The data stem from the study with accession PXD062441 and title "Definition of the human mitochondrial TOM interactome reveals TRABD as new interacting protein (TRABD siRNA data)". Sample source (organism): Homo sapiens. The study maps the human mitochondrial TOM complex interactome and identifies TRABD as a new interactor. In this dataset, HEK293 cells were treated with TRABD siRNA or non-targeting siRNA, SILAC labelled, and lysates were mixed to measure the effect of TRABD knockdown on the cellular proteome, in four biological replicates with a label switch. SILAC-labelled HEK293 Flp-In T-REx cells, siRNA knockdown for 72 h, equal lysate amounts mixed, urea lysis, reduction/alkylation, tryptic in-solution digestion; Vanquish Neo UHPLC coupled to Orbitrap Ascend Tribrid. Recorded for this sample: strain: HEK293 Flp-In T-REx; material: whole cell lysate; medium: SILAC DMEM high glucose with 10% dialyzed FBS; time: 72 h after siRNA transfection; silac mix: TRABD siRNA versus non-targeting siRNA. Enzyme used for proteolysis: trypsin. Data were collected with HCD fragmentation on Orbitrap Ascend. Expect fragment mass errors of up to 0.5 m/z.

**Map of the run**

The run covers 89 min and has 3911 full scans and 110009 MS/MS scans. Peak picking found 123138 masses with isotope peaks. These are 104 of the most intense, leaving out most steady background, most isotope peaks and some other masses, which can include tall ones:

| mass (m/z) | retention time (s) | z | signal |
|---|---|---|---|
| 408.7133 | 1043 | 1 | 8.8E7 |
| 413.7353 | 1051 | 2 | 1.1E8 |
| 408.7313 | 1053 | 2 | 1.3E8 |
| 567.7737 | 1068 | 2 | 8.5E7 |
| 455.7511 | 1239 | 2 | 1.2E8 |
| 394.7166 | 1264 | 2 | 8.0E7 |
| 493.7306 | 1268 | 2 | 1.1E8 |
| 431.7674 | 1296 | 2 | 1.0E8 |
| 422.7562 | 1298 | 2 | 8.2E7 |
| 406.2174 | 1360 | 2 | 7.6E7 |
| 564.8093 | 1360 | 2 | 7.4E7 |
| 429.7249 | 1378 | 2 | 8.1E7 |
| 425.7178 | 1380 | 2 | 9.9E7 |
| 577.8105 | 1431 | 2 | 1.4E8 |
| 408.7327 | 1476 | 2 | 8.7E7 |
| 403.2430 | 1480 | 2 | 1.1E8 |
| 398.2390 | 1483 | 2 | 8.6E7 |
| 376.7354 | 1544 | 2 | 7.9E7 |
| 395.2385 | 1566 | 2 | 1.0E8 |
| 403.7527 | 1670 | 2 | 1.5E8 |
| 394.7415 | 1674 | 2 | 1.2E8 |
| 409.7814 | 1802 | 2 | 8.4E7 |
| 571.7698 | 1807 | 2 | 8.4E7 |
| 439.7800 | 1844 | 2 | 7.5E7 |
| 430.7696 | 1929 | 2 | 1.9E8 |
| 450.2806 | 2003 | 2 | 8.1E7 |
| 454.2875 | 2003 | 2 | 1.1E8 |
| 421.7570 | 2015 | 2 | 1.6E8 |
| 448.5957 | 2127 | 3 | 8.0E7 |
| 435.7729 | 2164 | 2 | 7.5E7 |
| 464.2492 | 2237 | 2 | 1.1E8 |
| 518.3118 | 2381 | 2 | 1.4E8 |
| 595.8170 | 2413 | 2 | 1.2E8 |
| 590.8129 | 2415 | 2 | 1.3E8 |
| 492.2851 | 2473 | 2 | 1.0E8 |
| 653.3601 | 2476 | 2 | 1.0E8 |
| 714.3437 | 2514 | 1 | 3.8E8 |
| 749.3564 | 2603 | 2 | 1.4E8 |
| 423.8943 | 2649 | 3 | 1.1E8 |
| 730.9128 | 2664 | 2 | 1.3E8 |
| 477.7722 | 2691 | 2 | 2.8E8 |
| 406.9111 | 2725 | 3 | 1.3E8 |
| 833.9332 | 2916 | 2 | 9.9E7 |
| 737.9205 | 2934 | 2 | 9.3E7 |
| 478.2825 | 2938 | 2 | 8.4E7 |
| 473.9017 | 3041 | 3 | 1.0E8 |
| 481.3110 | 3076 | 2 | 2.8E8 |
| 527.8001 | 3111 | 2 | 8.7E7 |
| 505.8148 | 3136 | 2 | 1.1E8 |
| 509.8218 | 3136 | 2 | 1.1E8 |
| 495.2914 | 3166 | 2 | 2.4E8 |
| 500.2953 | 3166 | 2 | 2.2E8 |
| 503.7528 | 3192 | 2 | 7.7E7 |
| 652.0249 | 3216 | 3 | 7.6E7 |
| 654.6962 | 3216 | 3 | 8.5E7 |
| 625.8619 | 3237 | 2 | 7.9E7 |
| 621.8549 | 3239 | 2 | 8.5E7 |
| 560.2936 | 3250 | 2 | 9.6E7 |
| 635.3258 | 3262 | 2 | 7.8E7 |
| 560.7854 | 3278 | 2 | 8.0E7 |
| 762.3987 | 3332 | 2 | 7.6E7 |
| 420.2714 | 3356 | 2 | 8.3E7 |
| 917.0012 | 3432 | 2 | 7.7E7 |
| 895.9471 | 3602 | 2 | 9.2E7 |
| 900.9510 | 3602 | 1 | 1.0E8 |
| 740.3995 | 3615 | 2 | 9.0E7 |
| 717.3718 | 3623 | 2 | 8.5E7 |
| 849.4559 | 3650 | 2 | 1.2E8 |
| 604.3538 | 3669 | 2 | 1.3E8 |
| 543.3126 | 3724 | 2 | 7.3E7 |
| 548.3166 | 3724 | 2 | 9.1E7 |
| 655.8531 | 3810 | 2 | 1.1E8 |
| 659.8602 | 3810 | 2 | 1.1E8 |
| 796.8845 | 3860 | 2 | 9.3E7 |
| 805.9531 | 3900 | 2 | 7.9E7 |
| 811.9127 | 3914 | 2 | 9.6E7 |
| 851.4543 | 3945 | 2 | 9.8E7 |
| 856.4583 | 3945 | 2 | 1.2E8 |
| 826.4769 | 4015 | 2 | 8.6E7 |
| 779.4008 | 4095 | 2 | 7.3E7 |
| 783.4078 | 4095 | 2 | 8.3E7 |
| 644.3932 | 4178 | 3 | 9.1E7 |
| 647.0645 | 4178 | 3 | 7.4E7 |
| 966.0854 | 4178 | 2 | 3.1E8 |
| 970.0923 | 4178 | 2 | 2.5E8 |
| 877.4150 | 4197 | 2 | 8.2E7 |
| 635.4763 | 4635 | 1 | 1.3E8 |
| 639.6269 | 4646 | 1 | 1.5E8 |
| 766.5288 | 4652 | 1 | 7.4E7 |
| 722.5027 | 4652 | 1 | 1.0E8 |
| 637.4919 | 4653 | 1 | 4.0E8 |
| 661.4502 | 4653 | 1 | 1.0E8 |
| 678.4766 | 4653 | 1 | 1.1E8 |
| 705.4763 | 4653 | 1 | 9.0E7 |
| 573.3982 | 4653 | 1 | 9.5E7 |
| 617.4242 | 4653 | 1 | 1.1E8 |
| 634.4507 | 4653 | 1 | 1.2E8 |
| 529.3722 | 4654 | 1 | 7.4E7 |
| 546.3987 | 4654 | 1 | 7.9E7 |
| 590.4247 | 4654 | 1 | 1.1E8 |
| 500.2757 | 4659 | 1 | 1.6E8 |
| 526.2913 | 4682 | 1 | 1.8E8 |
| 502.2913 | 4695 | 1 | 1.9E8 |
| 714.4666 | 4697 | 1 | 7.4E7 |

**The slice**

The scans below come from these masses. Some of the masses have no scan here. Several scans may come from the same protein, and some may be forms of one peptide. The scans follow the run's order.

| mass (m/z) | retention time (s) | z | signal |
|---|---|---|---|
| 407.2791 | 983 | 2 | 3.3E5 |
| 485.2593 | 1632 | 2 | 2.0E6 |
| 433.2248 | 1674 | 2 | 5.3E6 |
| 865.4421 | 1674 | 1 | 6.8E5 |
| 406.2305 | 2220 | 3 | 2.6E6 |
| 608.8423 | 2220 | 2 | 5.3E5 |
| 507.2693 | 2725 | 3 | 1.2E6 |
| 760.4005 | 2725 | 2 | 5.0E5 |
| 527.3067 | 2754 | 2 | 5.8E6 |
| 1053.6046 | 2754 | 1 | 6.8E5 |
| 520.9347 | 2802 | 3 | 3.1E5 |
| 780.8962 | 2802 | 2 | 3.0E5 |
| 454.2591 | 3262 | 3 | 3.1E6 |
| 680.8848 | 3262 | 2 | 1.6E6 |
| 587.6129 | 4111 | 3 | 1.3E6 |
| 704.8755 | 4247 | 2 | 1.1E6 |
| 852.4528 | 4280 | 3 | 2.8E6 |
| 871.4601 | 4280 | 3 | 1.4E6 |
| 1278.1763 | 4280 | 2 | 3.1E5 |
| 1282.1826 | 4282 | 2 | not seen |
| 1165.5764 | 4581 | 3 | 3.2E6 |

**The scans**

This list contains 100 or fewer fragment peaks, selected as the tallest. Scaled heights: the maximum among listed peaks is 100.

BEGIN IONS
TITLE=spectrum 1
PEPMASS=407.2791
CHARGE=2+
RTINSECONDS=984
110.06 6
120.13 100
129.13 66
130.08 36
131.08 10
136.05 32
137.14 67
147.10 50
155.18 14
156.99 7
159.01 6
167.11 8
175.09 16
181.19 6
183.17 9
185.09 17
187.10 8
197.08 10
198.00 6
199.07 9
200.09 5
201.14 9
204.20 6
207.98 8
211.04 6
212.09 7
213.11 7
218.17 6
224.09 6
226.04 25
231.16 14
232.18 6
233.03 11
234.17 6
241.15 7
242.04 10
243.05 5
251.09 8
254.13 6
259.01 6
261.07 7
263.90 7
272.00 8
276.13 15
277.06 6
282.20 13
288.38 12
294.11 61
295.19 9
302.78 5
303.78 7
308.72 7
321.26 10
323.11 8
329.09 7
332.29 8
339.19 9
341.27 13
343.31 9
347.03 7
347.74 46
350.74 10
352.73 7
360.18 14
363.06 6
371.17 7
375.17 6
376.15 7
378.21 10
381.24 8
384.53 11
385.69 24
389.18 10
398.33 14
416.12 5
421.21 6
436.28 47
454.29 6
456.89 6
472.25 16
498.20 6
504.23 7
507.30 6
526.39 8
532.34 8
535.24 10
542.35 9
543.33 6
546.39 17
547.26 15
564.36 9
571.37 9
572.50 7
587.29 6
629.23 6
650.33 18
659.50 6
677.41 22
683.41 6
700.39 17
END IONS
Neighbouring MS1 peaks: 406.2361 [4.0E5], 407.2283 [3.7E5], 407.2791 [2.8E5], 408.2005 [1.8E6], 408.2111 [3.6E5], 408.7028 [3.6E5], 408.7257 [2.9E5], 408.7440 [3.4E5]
Best candidate: K[Label:13C(6)15N(2)]IQPLAK[Label:13C(6)15N(2)] (strong, 90%)
Source protein: Trifunctional purine biosynthetic protein adenosine-3 (GART, P22102)
Interpreted peaks:
137.14: y1-H2O
155.18: y1
226.04: y2
233.03: b2-NH3
339.19: y3
360.18: b3-H2O
378.21: b3
398.33: parent-H2O^2
436.28: y4
564.36: y5
571.37: b5-NH3
677.41: y6

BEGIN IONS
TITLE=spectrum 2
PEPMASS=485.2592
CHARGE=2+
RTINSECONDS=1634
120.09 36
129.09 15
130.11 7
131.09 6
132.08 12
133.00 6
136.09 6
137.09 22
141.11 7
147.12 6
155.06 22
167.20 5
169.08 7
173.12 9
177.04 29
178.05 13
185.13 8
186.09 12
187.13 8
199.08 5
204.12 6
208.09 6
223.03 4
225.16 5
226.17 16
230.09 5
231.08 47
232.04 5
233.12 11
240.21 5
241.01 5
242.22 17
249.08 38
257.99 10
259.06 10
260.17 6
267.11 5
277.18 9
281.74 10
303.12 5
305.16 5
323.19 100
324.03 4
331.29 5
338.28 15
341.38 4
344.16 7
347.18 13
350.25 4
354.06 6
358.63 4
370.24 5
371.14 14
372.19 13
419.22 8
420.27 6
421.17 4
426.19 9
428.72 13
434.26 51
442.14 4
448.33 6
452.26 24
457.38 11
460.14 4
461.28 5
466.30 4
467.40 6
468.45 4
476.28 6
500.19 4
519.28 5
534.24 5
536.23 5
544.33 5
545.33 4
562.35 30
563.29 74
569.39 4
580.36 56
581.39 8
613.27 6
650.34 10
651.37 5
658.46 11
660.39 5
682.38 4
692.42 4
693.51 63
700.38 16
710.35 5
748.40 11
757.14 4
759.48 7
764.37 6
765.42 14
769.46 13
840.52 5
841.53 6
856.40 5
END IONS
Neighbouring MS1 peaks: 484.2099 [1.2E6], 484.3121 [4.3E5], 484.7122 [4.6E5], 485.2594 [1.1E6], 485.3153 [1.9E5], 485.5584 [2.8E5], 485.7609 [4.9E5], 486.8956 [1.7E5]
Best candidate: EFIQEPAK[Label:13C(6)15N(2)] (very strong, 99%)
Source protein: Protein arginine N-methyltransferase 5 (PRMT5, O14744)
Interpreted peaks:
120.09: Imm-F
137.09: y1-H2O
155.06: y1
226.17: y2
249.08: a2
259.06: b2-H2O
277.18: b2
323.19: y3
347.18: y6^2
452.26: y4
500.19: b4-H2O
562.35: y5-H2O
563.29: y5-NH3
580.36: y5
581.39: y5 13C
693.51: y6
840.52: y7

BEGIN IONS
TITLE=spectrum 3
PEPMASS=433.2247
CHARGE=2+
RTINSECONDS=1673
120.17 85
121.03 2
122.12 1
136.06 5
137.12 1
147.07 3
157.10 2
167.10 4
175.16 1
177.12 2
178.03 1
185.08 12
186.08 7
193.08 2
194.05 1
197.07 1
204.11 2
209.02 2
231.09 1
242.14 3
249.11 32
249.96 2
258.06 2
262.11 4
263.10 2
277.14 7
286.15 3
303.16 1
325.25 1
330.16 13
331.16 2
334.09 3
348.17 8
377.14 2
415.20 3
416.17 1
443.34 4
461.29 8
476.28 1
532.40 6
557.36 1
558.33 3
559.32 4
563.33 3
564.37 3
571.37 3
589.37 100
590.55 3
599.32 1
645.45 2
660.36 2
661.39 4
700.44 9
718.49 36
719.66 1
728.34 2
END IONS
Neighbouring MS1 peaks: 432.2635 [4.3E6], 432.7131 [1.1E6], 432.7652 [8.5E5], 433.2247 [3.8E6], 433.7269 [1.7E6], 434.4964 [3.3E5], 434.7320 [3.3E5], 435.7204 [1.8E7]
Best candidate: FEGAIYR[Label:13C(6)15N(4)] (very strong, 99%)
Source protein: Trifunctional purine biosynthetic protein adenosine-3 (GART, P22102)
Interpreted peaks:
136.06: Imm-Y
167.10: y1-H2O
185.08: y1
249.11: a2
277.14: b2
330.16: y2-H2O
334.09: b3
348.17: y2
443.34: y3-H2O
461.29: y3
532.40: y4
571.37: y5-H2O
589.37: y5
590.55: y5 13C
700.44: y6-H2O
718.49: y6
719.66: y6 13C

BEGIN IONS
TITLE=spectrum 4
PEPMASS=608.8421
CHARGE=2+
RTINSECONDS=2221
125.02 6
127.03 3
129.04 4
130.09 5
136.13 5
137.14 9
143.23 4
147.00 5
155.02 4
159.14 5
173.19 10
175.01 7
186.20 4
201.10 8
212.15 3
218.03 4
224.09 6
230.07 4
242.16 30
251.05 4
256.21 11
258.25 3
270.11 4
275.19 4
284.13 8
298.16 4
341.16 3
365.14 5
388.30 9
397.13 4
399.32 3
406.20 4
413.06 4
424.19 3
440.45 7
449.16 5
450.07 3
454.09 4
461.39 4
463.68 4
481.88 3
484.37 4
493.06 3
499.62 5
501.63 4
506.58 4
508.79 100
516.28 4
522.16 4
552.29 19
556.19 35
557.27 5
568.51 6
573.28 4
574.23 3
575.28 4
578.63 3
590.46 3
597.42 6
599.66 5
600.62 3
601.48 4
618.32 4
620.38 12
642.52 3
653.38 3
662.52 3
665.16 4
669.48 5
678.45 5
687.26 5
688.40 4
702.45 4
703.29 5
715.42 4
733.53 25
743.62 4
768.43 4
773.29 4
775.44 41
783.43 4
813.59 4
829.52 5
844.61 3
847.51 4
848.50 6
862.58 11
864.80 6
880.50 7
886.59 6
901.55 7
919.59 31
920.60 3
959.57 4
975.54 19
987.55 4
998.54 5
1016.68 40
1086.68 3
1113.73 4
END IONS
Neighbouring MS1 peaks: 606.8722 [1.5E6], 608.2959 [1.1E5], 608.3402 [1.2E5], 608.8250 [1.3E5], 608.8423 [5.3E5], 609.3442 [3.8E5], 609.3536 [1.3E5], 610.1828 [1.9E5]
Best candidate: LSPWIR[Label:13C(6)15N(4)]PDSK[Label:13C(6)15N(2)] (very strong, 99%)
Source protein: Protein arginine N-methyltransferase 5 (PRMT5, O14744)
Interpreted peaks:
137.14: y1-H2O
159.14: Imm-W
173.19: a2
201.10: b2
242.16: y2
298.16: b3
484.37: b4
508.79: y8^2
552.29: y9^2
597.42: b5
620.38: y5
715.42: y6-H2O
733.53: y6
901.55: y7-H2O
919.59: y7
920.60: y7 13C
975.54: b8
1016.68: y8

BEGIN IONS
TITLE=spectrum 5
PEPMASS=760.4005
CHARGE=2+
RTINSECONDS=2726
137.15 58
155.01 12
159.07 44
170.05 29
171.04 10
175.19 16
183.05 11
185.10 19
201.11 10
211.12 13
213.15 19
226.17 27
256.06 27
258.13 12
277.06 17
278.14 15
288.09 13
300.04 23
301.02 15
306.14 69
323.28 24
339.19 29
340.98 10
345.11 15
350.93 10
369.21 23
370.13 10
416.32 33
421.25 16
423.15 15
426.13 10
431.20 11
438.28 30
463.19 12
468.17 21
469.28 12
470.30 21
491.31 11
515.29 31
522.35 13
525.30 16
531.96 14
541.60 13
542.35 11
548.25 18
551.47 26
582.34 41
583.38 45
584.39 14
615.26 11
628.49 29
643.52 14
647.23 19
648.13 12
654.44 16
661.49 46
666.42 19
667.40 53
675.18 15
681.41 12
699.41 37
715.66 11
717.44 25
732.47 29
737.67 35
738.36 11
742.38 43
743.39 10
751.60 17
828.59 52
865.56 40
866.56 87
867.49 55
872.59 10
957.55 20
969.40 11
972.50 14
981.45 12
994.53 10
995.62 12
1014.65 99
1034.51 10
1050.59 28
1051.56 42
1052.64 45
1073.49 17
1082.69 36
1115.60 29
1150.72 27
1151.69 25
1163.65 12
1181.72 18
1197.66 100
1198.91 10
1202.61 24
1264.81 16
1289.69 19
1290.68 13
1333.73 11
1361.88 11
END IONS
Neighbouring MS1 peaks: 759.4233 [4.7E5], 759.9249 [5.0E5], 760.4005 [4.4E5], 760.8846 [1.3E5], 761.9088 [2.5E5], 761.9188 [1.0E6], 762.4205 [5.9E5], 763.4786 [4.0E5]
Best candidate: WK[Label:13C(6)15N(2)]DTDEADLVLAK[Label:13C(6)15N(2)] (very strong, 99%)
Source protein: Chromobox protein homolog 5 (CBX5, P45973)
Interpreted peaks:
137.15: y1-H2O
155.01: y1
226.17: y2
306.14: b2-NH3
323.28: b2
339.19: y3
421.25: b3-NH3 or y4-NH3
438.28: b3 or y4
491.31: y9^2
522.35: b4-NH3
551.47: y5
654.44: b5
666.42: y6
667.40: y12^2
737.67: y7
751.60: parent-H2O^2
866.56: y8
867.49: y8 13C
969.40: b8
981.45: y9
1082.69: y10
1163.65: b10-H2O
1181.72: b10
1197.66: y11
1333.73: y12

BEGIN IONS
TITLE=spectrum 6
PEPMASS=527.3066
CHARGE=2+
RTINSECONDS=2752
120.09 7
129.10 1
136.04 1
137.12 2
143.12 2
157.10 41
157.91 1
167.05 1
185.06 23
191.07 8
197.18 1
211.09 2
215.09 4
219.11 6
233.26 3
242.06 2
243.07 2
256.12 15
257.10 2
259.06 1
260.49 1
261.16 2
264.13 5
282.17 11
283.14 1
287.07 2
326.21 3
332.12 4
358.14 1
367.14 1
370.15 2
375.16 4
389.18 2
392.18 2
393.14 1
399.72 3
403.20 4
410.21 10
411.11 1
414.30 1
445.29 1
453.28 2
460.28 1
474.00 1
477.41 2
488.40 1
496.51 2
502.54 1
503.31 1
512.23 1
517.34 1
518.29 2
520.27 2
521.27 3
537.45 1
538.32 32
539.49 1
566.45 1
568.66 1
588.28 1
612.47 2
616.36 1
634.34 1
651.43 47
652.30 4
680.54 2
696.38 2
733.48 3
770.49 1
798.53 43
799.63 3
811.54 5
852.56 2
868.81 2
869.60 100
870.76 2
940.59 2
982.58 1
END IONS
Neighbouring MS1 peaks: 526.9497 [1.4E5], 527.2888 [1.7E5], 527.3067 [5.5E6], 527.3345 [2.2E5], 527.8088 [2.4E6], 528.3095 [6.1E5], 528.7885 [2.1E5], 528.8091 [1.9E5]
Best candidate: AIAFLQQPR[Label:13C(6)15N(4)] (very strong, 99%)
Source protein: Trifunctional purine biosynthetic protein adenosine-3 (GART, P22102)
Interpreted peaks:
120.09: Imm-F
157.10: a2
185.06: y1 or b2
256.12: b3
264.13: y2-H2O
282.17: y2
326.21: y5^2
375.16: a4
392.18: y3-H2O
399.72: y6^2
403.20: b4
410.21: y3
411.11: y3 13C
518.29: parent-H2O^2
520.27: y4-H2O
521.27: y4-NH3
538.32: y4
539.49: y4 13C
651.43: y5
652.30: y5 13C
798.53: y6
799.63: y6 13C
869.60: y7
870.76: y7 13C

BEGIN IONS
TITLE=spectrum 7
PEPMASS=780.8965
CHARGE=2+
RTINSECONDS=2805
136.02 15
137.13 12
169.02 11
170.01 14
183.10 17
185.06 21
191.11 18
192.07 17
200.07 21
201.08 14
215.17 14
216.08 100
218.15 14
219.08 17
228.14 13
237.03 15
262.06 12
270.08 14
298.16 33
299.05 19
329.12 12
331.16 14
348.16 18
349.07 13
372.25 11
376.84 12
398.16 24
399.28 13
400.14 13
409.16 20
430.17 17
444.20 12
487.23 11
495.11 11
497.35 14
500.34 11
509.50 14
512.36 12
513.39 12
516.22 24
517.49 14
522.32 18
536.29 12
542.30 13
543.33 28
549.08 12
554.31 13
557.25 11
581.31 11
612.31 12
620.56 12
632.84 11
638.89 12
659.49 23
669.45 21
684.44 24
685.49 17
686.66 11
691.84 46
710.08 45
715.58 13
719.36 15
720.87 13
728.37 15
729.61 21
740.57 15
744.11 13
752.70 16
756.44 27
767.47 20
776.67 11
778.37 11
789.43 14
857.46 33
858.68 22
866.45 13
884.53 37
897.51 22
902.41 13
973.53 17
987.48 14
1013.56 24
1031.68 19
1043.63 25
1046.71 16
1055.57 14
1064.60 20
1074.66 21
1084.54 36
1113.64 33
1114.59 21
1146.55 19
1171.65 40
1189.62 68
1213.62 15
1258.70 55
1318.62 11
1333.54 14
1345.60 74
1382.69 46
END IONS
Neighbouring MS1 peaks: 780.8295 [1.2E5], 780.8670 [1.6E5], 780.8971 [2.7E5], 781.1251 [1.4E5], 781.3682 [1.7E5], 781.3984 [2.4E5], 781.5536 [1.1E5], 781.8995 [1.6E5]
Best candidate: [Carbamidomethyl]-WKDTDEADLVLAK (strong, 85%)
Source protein: Chromobox protein homolog 5 (CBX5, P45973)
Interpreted peaks:
216.08: a1
218.15: y2
331.16: y3
372.25: b2
430.17: y4 or y8^2
487.23: b3
543.33: y5
659.49: y12^2
729.61: y7
973.53: y9
1074.66: y10
1113.64: b9-H2O
1114.59: b9-H2O 13C
1189.62: y11
1213.62: b10-NH3

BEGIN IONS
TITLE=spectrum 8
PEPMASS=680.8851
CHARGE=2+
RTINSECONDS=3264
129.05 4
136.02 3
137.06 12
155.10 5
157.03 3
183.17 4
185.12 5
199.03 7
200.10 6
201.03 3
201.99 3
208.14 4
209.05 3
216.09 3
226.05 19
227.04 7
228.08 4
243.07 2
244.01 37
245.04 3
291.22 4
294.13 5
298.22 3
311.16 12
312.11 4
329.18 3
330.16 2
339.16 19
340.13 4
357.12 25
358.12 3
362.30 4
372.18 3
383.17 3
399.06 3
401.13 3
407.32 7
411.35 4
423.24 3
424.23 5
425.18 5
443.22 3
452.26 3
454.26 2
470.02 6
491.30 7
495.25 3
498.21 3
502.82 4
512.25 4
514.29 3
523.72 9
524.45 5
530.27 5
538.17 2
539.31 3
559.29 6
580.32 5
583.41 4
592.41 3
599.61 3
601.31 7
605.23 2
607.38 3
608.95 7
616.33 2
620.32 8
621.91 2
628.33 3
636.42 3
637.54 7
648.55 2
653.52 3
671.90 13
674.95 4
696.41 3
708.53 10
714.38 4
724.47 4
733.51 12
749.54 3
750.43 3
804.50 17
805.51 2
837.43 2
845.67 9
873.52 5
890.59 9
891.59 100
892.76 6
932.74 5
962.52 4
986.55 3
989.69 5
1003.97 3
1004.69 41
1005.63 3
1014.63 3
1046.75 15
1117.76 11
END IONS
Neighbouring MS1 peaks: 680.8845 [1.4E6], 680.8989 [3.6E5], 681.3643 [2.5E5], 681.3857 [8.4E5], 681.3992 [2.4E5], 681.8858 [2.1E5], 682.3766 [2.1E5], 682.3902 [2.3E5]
Best candidate: ENLISALEEAK[Label:13C(6)15N(2)]K[Label:13C(6)15N(2)] (very strong, 99%)
Source protein: Trifunctional purine biosynthetic protein adenosine-3 (GART, P22102)
Interpreted peaks:
137.06: y1-H2O
155.10: y1
216.09: a2
226.05: b2-H2O
244.01: b2
291.22: y2
329.18: a3
339.16: b3-H2O
357.12: b3
358.12: b3 13C
362.30: y3
452.26: b4-H2O
491.30: y4
539.31: b5-H2O
620.32: y5
628.33: b6
671.90: parent-H2O^2
724.47: b7-NH3
733.51: y6
804.50: y7
805.51: y7 13C
873.52: y8-H2O
891.59: y8
892.76: y8 13C
986.55: y9-H2O
1004.69: y9
1005.63: y9 13C
1117.76: y10

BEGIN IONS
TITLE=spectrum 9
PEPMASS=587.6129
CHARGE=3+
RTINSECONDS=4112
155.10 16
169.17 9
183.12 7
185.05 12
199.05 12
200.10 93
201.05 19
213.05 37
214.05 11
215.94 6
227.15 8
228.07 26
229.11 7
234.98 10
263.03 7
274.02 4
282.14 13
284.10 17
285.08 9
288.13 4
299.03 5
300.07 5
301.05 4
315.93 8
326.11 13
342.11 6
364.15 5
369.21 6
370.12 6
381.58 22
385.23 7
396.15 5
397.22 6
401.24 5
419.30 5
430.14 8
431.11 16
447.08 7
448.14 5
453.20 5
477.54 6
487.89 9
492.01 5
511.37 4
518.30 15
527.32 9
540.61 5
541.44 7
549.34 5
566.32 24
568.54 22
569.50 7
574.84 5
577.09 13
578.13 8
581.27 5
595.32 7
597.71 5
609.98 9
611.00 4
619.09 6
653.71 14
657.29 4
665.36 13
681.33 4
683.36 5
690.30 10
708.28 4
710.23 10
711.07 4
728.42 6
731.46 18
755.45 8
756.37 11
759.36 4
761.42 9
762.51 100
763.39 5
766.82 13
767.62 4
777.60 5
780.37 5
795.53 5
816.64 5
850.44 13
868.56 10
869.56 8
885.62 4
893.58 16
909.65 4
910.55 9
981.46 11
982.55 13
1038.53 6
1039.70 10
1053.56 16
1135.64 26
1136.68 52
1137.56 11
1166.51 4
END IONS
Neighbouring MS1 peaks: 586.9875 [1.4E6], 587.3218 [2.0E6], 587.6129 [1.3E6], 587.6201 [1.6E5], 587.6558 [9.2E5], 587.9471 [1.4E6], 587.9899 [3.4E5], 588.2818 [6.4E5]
Best candidate: QGFDFLC[Carbamidomethyl]MPVFHPR[Label:13C(6)15N(4)] (very strong, 99%)
Source protein: Protein arginine N-methyltransferase 5 (PRMT5, O14744)
Interpreted peaks:
169.17: b2-NH3
185.05: y1
282.14: y2
401.24: y3-H2O
419.30: y3
431.11: b4-NH3
527.32: y8^2
566.32: y4
595.32: b5
665.36: y5
690.30: b6-H2O
708.28: b6
731.46: b12-H2O^2
762.51: y6
763.39: y6 13C
893.58: y7
981.46: b8-H2O
1053.56: y8
1166.51: y9

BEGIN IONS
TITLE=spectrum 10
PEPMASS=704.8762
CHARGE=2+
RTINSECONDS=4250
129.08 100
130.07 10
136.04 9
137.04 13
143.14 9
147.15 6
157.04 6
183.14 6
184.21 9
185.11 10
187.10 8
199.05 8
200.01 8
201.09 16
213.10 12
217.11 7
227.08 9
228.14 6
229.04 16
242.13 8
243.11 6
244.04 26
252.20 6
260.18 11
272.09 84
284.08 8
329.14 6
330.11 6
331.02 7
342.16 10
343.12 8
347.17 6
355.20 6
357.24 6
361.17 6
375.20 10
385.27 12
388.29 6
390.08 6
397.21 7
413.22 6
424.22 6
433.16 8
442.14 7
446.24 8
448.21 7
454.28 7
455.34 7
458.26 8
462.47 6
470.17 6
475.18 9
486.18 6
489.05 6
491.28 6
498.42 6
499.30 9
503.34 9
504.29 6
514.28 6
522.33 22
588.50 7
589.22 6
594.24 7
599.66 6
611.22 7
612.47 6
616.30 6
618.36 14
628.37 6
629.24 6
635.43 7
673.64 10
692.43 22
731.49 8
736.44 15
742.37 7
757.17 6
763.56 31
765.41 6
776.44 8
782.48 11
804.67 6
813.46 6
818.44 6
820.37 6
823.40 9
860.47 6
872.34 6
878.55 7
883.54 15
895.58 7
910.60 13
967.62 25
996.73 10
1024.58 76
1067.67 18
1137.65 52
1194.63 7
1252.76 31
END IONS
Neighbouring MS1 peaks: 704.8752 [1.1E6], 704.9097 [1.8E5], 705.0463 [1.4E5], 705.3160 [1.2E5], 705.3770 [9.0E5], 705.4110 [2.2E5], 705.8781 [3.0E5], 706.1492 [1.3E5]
Best candidate: [Carbamidomethyl]-VDLGGFAGLFDLK (strong, 85%)
Source protein: Trifunctional purine biosynthetic protein adenosine-3 (GART, P22102)
Interpreted peaks:
129.08: a1
147.15: y1
157.04: b1
242.13: y2-H2O
244.04: a2
260.18: y2
272.09: b2
375.20: y3
385.27: b3
424.22: b4-H2O
442.14: b4
499.30: b5
522.33: y4
628.37: b6-H2O
635.43: y5
692.43: y6
763.56: y7
910.60: y8
967.62: y9
1024.58: y10
1137.65: y11
1252.76: y12

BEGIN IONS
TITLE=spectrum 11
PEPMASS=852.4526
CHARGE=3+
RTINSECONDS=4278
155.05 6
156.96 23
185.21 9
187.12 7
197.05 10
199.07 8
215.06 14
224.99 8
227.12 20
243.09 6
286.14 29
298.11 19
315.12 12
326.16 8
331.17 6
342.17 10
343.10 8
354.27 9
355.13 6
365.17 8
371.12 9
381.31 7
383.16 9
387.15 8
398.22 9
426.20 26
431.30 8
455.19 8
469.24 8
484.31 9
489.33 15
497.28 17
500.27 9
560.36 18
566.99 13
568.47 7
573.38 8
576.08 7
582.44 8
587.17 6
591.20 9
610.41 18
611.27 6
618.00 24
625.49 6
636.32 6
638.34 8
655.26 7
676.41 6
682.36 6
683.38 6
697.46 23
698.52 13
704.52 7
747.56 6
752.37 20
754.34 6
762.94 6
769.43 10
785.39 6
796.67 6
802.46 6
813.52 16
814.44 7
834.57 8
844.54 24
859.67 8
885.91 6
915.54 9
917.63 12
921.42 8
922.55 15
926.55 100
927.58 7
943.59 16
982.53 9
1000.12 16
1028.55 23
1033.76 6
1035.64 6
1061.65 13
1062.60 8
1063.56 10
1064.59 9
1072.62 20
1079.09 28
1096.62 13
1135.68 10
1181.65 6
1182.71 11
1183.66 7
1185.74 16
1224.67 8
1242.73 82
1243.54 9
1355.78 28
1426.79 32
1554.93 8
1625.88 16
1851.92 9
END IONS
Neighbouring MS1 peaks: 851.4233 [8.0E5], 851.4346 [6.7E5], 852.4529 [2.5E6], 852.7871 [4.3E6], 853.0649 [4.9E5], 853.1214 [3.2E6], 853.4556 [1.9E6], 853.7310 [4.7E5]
Best candidate: GVEITGFPEAQALGLEVFHAGTALK (very strong, 99%)
Source protein: Trifunctional purine biosynthetic protein adenosine-3 (GART, P22102)
Interpreted peaks:
286.14: b3
331.17: y3
381.31: b4-H2O
489.33: y5
500.27: b5
560.36: y6
676.41: a7
697.46: y7
698.52: y7 13C
704.52: b7
813.52: y16^2
844.54: y8
917.63: y18-H2O^2
926.55: y18^2
943.59: y9
1000.12: y19^2
1028.55: y20^2
1072.62: y10
1079.09: y21^2
1135.68: y22^2
1185.74: y11
1224.67: y12-H2O
1242.73: y12
1243.54: y12 13C
1355.78: y13
1426.79: y14
1554.93: y15
1625.88: y16
1851.92: y18

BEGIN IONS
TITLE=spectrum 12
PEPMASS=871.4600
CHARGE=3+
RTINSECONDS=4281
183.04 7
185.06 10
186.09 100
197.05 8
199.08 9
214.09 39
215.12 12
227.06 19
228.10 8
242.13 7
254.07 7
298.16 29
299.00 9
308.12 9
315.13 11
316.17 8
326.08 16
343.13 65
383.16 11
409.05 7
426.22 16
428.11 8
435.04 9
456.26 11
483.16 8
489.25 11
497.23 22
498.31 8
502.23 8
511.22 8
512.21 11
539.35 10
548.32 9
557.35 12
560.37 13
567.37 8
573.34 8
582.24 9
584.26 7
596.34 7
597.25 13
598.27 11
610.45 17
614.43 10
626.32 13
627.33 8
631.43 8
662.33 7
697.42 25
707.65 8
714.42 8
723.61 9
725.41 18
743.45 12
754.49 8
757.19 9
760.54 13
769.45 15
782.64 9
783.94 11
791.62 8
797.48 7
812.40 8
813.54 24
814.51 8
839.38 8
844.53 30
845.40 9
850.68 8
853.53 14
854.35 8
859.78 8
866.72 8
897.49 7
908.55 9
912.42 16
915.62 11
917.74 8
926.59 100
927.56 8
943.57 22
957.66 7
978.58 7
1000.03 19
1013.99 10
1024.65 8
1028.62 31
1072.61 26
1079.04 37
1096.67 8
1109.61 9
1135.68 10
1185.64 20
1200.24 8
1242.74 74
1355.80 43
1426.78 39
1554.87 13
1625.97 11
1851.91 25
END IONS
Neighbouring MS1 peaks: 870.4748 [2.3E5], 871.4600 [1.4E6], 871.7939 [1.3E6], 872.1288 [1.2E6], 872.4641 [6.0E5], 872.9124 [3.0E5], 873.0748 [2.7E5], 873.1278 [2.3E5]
Against scan 11, the neutral mass is about 57.02 Da heavier. Recurring here: scan 11's y16, y16^2, y18, y18^2, y19^2, y20^2, y21^2 and y22^2. Moved by the same mass: scan 11's b3 to 343.13, b5 to 557.35.
Best candidate: [Carbamidomethyl]-GVEITGFPEAQALGLEVFHAGTALK (weak, 60%)
Source protein: Trifunctional purine biosynthetic protein adenosine-3 (GART, P22102), if the peptide is right
Interpreted peaks:
186.09: a2
214.09: b2
242.13: y2-H2O
315.13: a3
343.13: b3
456.26: b4
489.25: y5
539.35: b5-H2O
557.35: b5
560.37: y6
596.34: b6-H2O
614.43: b6
697.42: y7
743.45: b7-H2O
813.54: y16^2
844.53: y8
845.40: y8 13C
926.59: y18^2
943.57: y9
1000.03: y19^2
1028.62: y20^2
1072.61: y10
1079.04: y21^2
1135.68: y22^2
1185.64: y11
1200.24: y23^2
1242.74: y12
1355.80: y13
1426.78: y14
1554.87: y15
1625.97: y16
1851.91: y18

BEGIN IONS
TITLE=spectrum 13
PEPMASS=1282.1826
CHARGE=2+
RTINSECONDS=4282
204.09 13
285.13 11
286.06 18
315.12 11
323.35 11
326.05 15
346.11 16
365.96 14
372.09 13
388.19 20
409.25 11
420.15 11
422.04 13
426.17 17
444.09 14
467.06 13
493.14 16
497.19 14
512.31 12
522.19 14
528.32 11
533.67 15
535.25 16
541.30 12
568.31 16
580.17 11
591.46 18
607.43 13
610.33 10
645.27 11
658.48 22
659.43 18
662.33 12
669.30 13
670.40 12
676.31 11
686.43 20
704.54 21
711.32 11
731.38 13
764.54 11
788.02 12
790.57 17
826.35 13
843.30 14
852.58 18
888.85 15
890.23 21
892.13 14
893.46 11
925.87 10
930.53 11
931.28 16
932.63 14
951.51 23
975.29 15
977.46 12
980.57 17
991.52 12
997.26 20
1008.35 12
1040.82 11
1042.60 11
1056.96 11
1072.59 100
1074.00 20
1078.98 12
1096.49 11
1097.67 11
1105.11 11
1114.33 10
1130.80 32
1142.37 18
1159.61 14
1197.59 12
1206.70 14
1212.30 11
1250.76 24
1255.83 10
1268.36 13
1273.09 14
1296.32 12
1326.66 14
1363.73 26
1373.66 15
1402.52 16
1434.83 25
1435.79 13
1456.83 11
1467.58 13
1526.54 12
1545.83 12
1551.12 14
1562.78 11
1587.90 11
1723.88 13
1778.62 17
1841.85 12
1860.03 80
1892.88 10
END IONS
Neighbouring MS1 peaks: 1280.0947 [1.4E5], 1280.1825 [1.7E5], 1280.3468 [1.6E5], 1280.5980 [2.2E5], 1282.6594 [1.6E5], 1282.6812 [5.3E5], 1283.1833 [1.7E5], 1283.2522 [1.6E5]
Relative to scan 11, the neutral mass is about 8.01 Da heavier. The peaks in common include scan 11's b3 and b7. Shifted by that mass: that scan's y5 to 497.19, y6 to 568.31, y8 to 852.58, y9 to 951.51, y12 to 1250.76.
Best candidate: GVEITGFPEAQALGLEVFHAGTALK[Label:13C(6)15N(2)] (strong, 90%)
Source protein: Trifunctional purine biosynthetic protein adenosine-3 (GART, P22102)
Interpreted peaks:
286.06: b3
497.19: y5
568.31: y6
676.31: a7
686.43: b7-H2O
704.54: b7
852.58: y8
930.53: b9
951.51: y9
1130.80: y22-H2O^2
1250.76: y12
1273.09: parent-H2O^2
1363.73: y13
1434.83: y14
1435.79: y14 13C
1545.83: y15-NH3
1562.78: y15
1860.03: y18

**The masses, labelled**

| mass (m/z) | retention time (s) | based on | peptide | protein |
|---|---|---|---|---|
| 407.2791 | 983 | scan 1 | K[Label:13C(6)15N(2)]IQPLAK[Label:13C(6)15N(2)] | GART |
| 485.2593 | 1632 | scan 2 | EFIQEPAK[Label:13C(6)15N(2)] | PRMT5 |
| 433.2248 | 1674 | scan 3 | FEGAIYR[Label:13C(6)15N(4)] | GART |
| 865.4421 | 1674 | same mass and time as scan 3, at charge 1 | FEGAIYR[Label:13C(6)15N(4)] | GART |
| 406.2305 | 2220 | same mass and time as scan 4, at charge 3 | LSPWIR[Label:13C(6)15N(4)]PDSK[Label:13C(6)15N(2)] | PRMT5 |
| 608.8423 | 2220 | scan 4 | LSPWIR[Label:13C(6)15N(4)]PDSK[Label:13C(6)15N(2)] | PRMT5 |
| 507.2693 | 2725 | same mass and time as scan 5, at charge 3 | WK[Label:13C(6)15N(2)]DTDEADLVLAK[Label:13C(6)15N(2)] | CBX5 |
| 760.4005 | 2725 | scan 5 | WK[Label:13C(6)15N(2)]DTDEADLVLAK[Label:13C(6)15N(2)] | CBX5 |
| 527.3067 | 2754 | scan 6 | AIAFLQQPR[Label:13C(6)15N(4)] | GART |
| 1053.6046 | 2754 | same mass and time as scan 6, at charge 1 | AIAFLQQPR[Label:13C(6)15N(4)] | GART |
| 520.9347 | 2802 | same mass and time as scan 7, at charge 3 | [Carbamidomethyl]-WKDTDEADLVLAK | CBX5 |
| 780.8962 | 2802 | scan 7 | [Carbamidomethyl]-WKDTDEADLVLAK | CBX5 |
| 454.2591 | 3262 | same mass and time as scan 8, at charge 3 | ENLISALEEAK[Label:13C(6)15N(2)]K[Label:13C(6)15N(2)] | GART |
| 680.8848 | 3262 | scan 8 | ENLISALEEAK[Label:13C(6)15N(2)]K[Label:13C(6)15N(2)] | GART |
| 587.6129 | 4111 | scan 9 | QGFDFLC[Carbamidomethyl]MPVFHPR[Label:13C(6)15N(4)] | PRMT5 |
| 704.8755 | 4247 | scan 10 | [Carbamidomethyl]-VDLGGFAGLFDLK | GART |
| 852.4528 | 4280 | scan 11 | GVEITGFPEAQALGLEVFHAGTALK | GART |
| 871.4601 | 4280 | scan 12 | [Carbamidomethyl]-GVEITGFPEAQALGLEVFHAGTALK (uncertain) | GART, if the peptide is right |
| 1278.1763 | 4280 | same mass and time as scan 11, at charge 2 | GVEITGFPEAQALGLEVFHAGTALK | GART |
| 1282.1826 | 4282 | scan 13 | GVEITGFPEAQALGLEVFHAGTALK[Label:13C(6)15N(2)] | GART |
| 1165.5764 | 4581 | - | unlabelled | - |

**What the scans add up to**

- Scans 1, 3, 6, 8, 10, 11 and 13: 6 peptides of Trifunctional purine biosynthetic protein adenosine-3 (GART, P22102). These scans cover residues 351-375, 394-405, 412-418, 425-433, 453-459 and 468-480 of its 1010 residues. Scan 12 may belong here too.
- Scans 2, 4 and 9: 3 peptides of Protein arginine N-methyltransferase 5 (PRMT5, O14744). These scans cover residues 36-49, 53-60 and 86-95 of its 637 residues.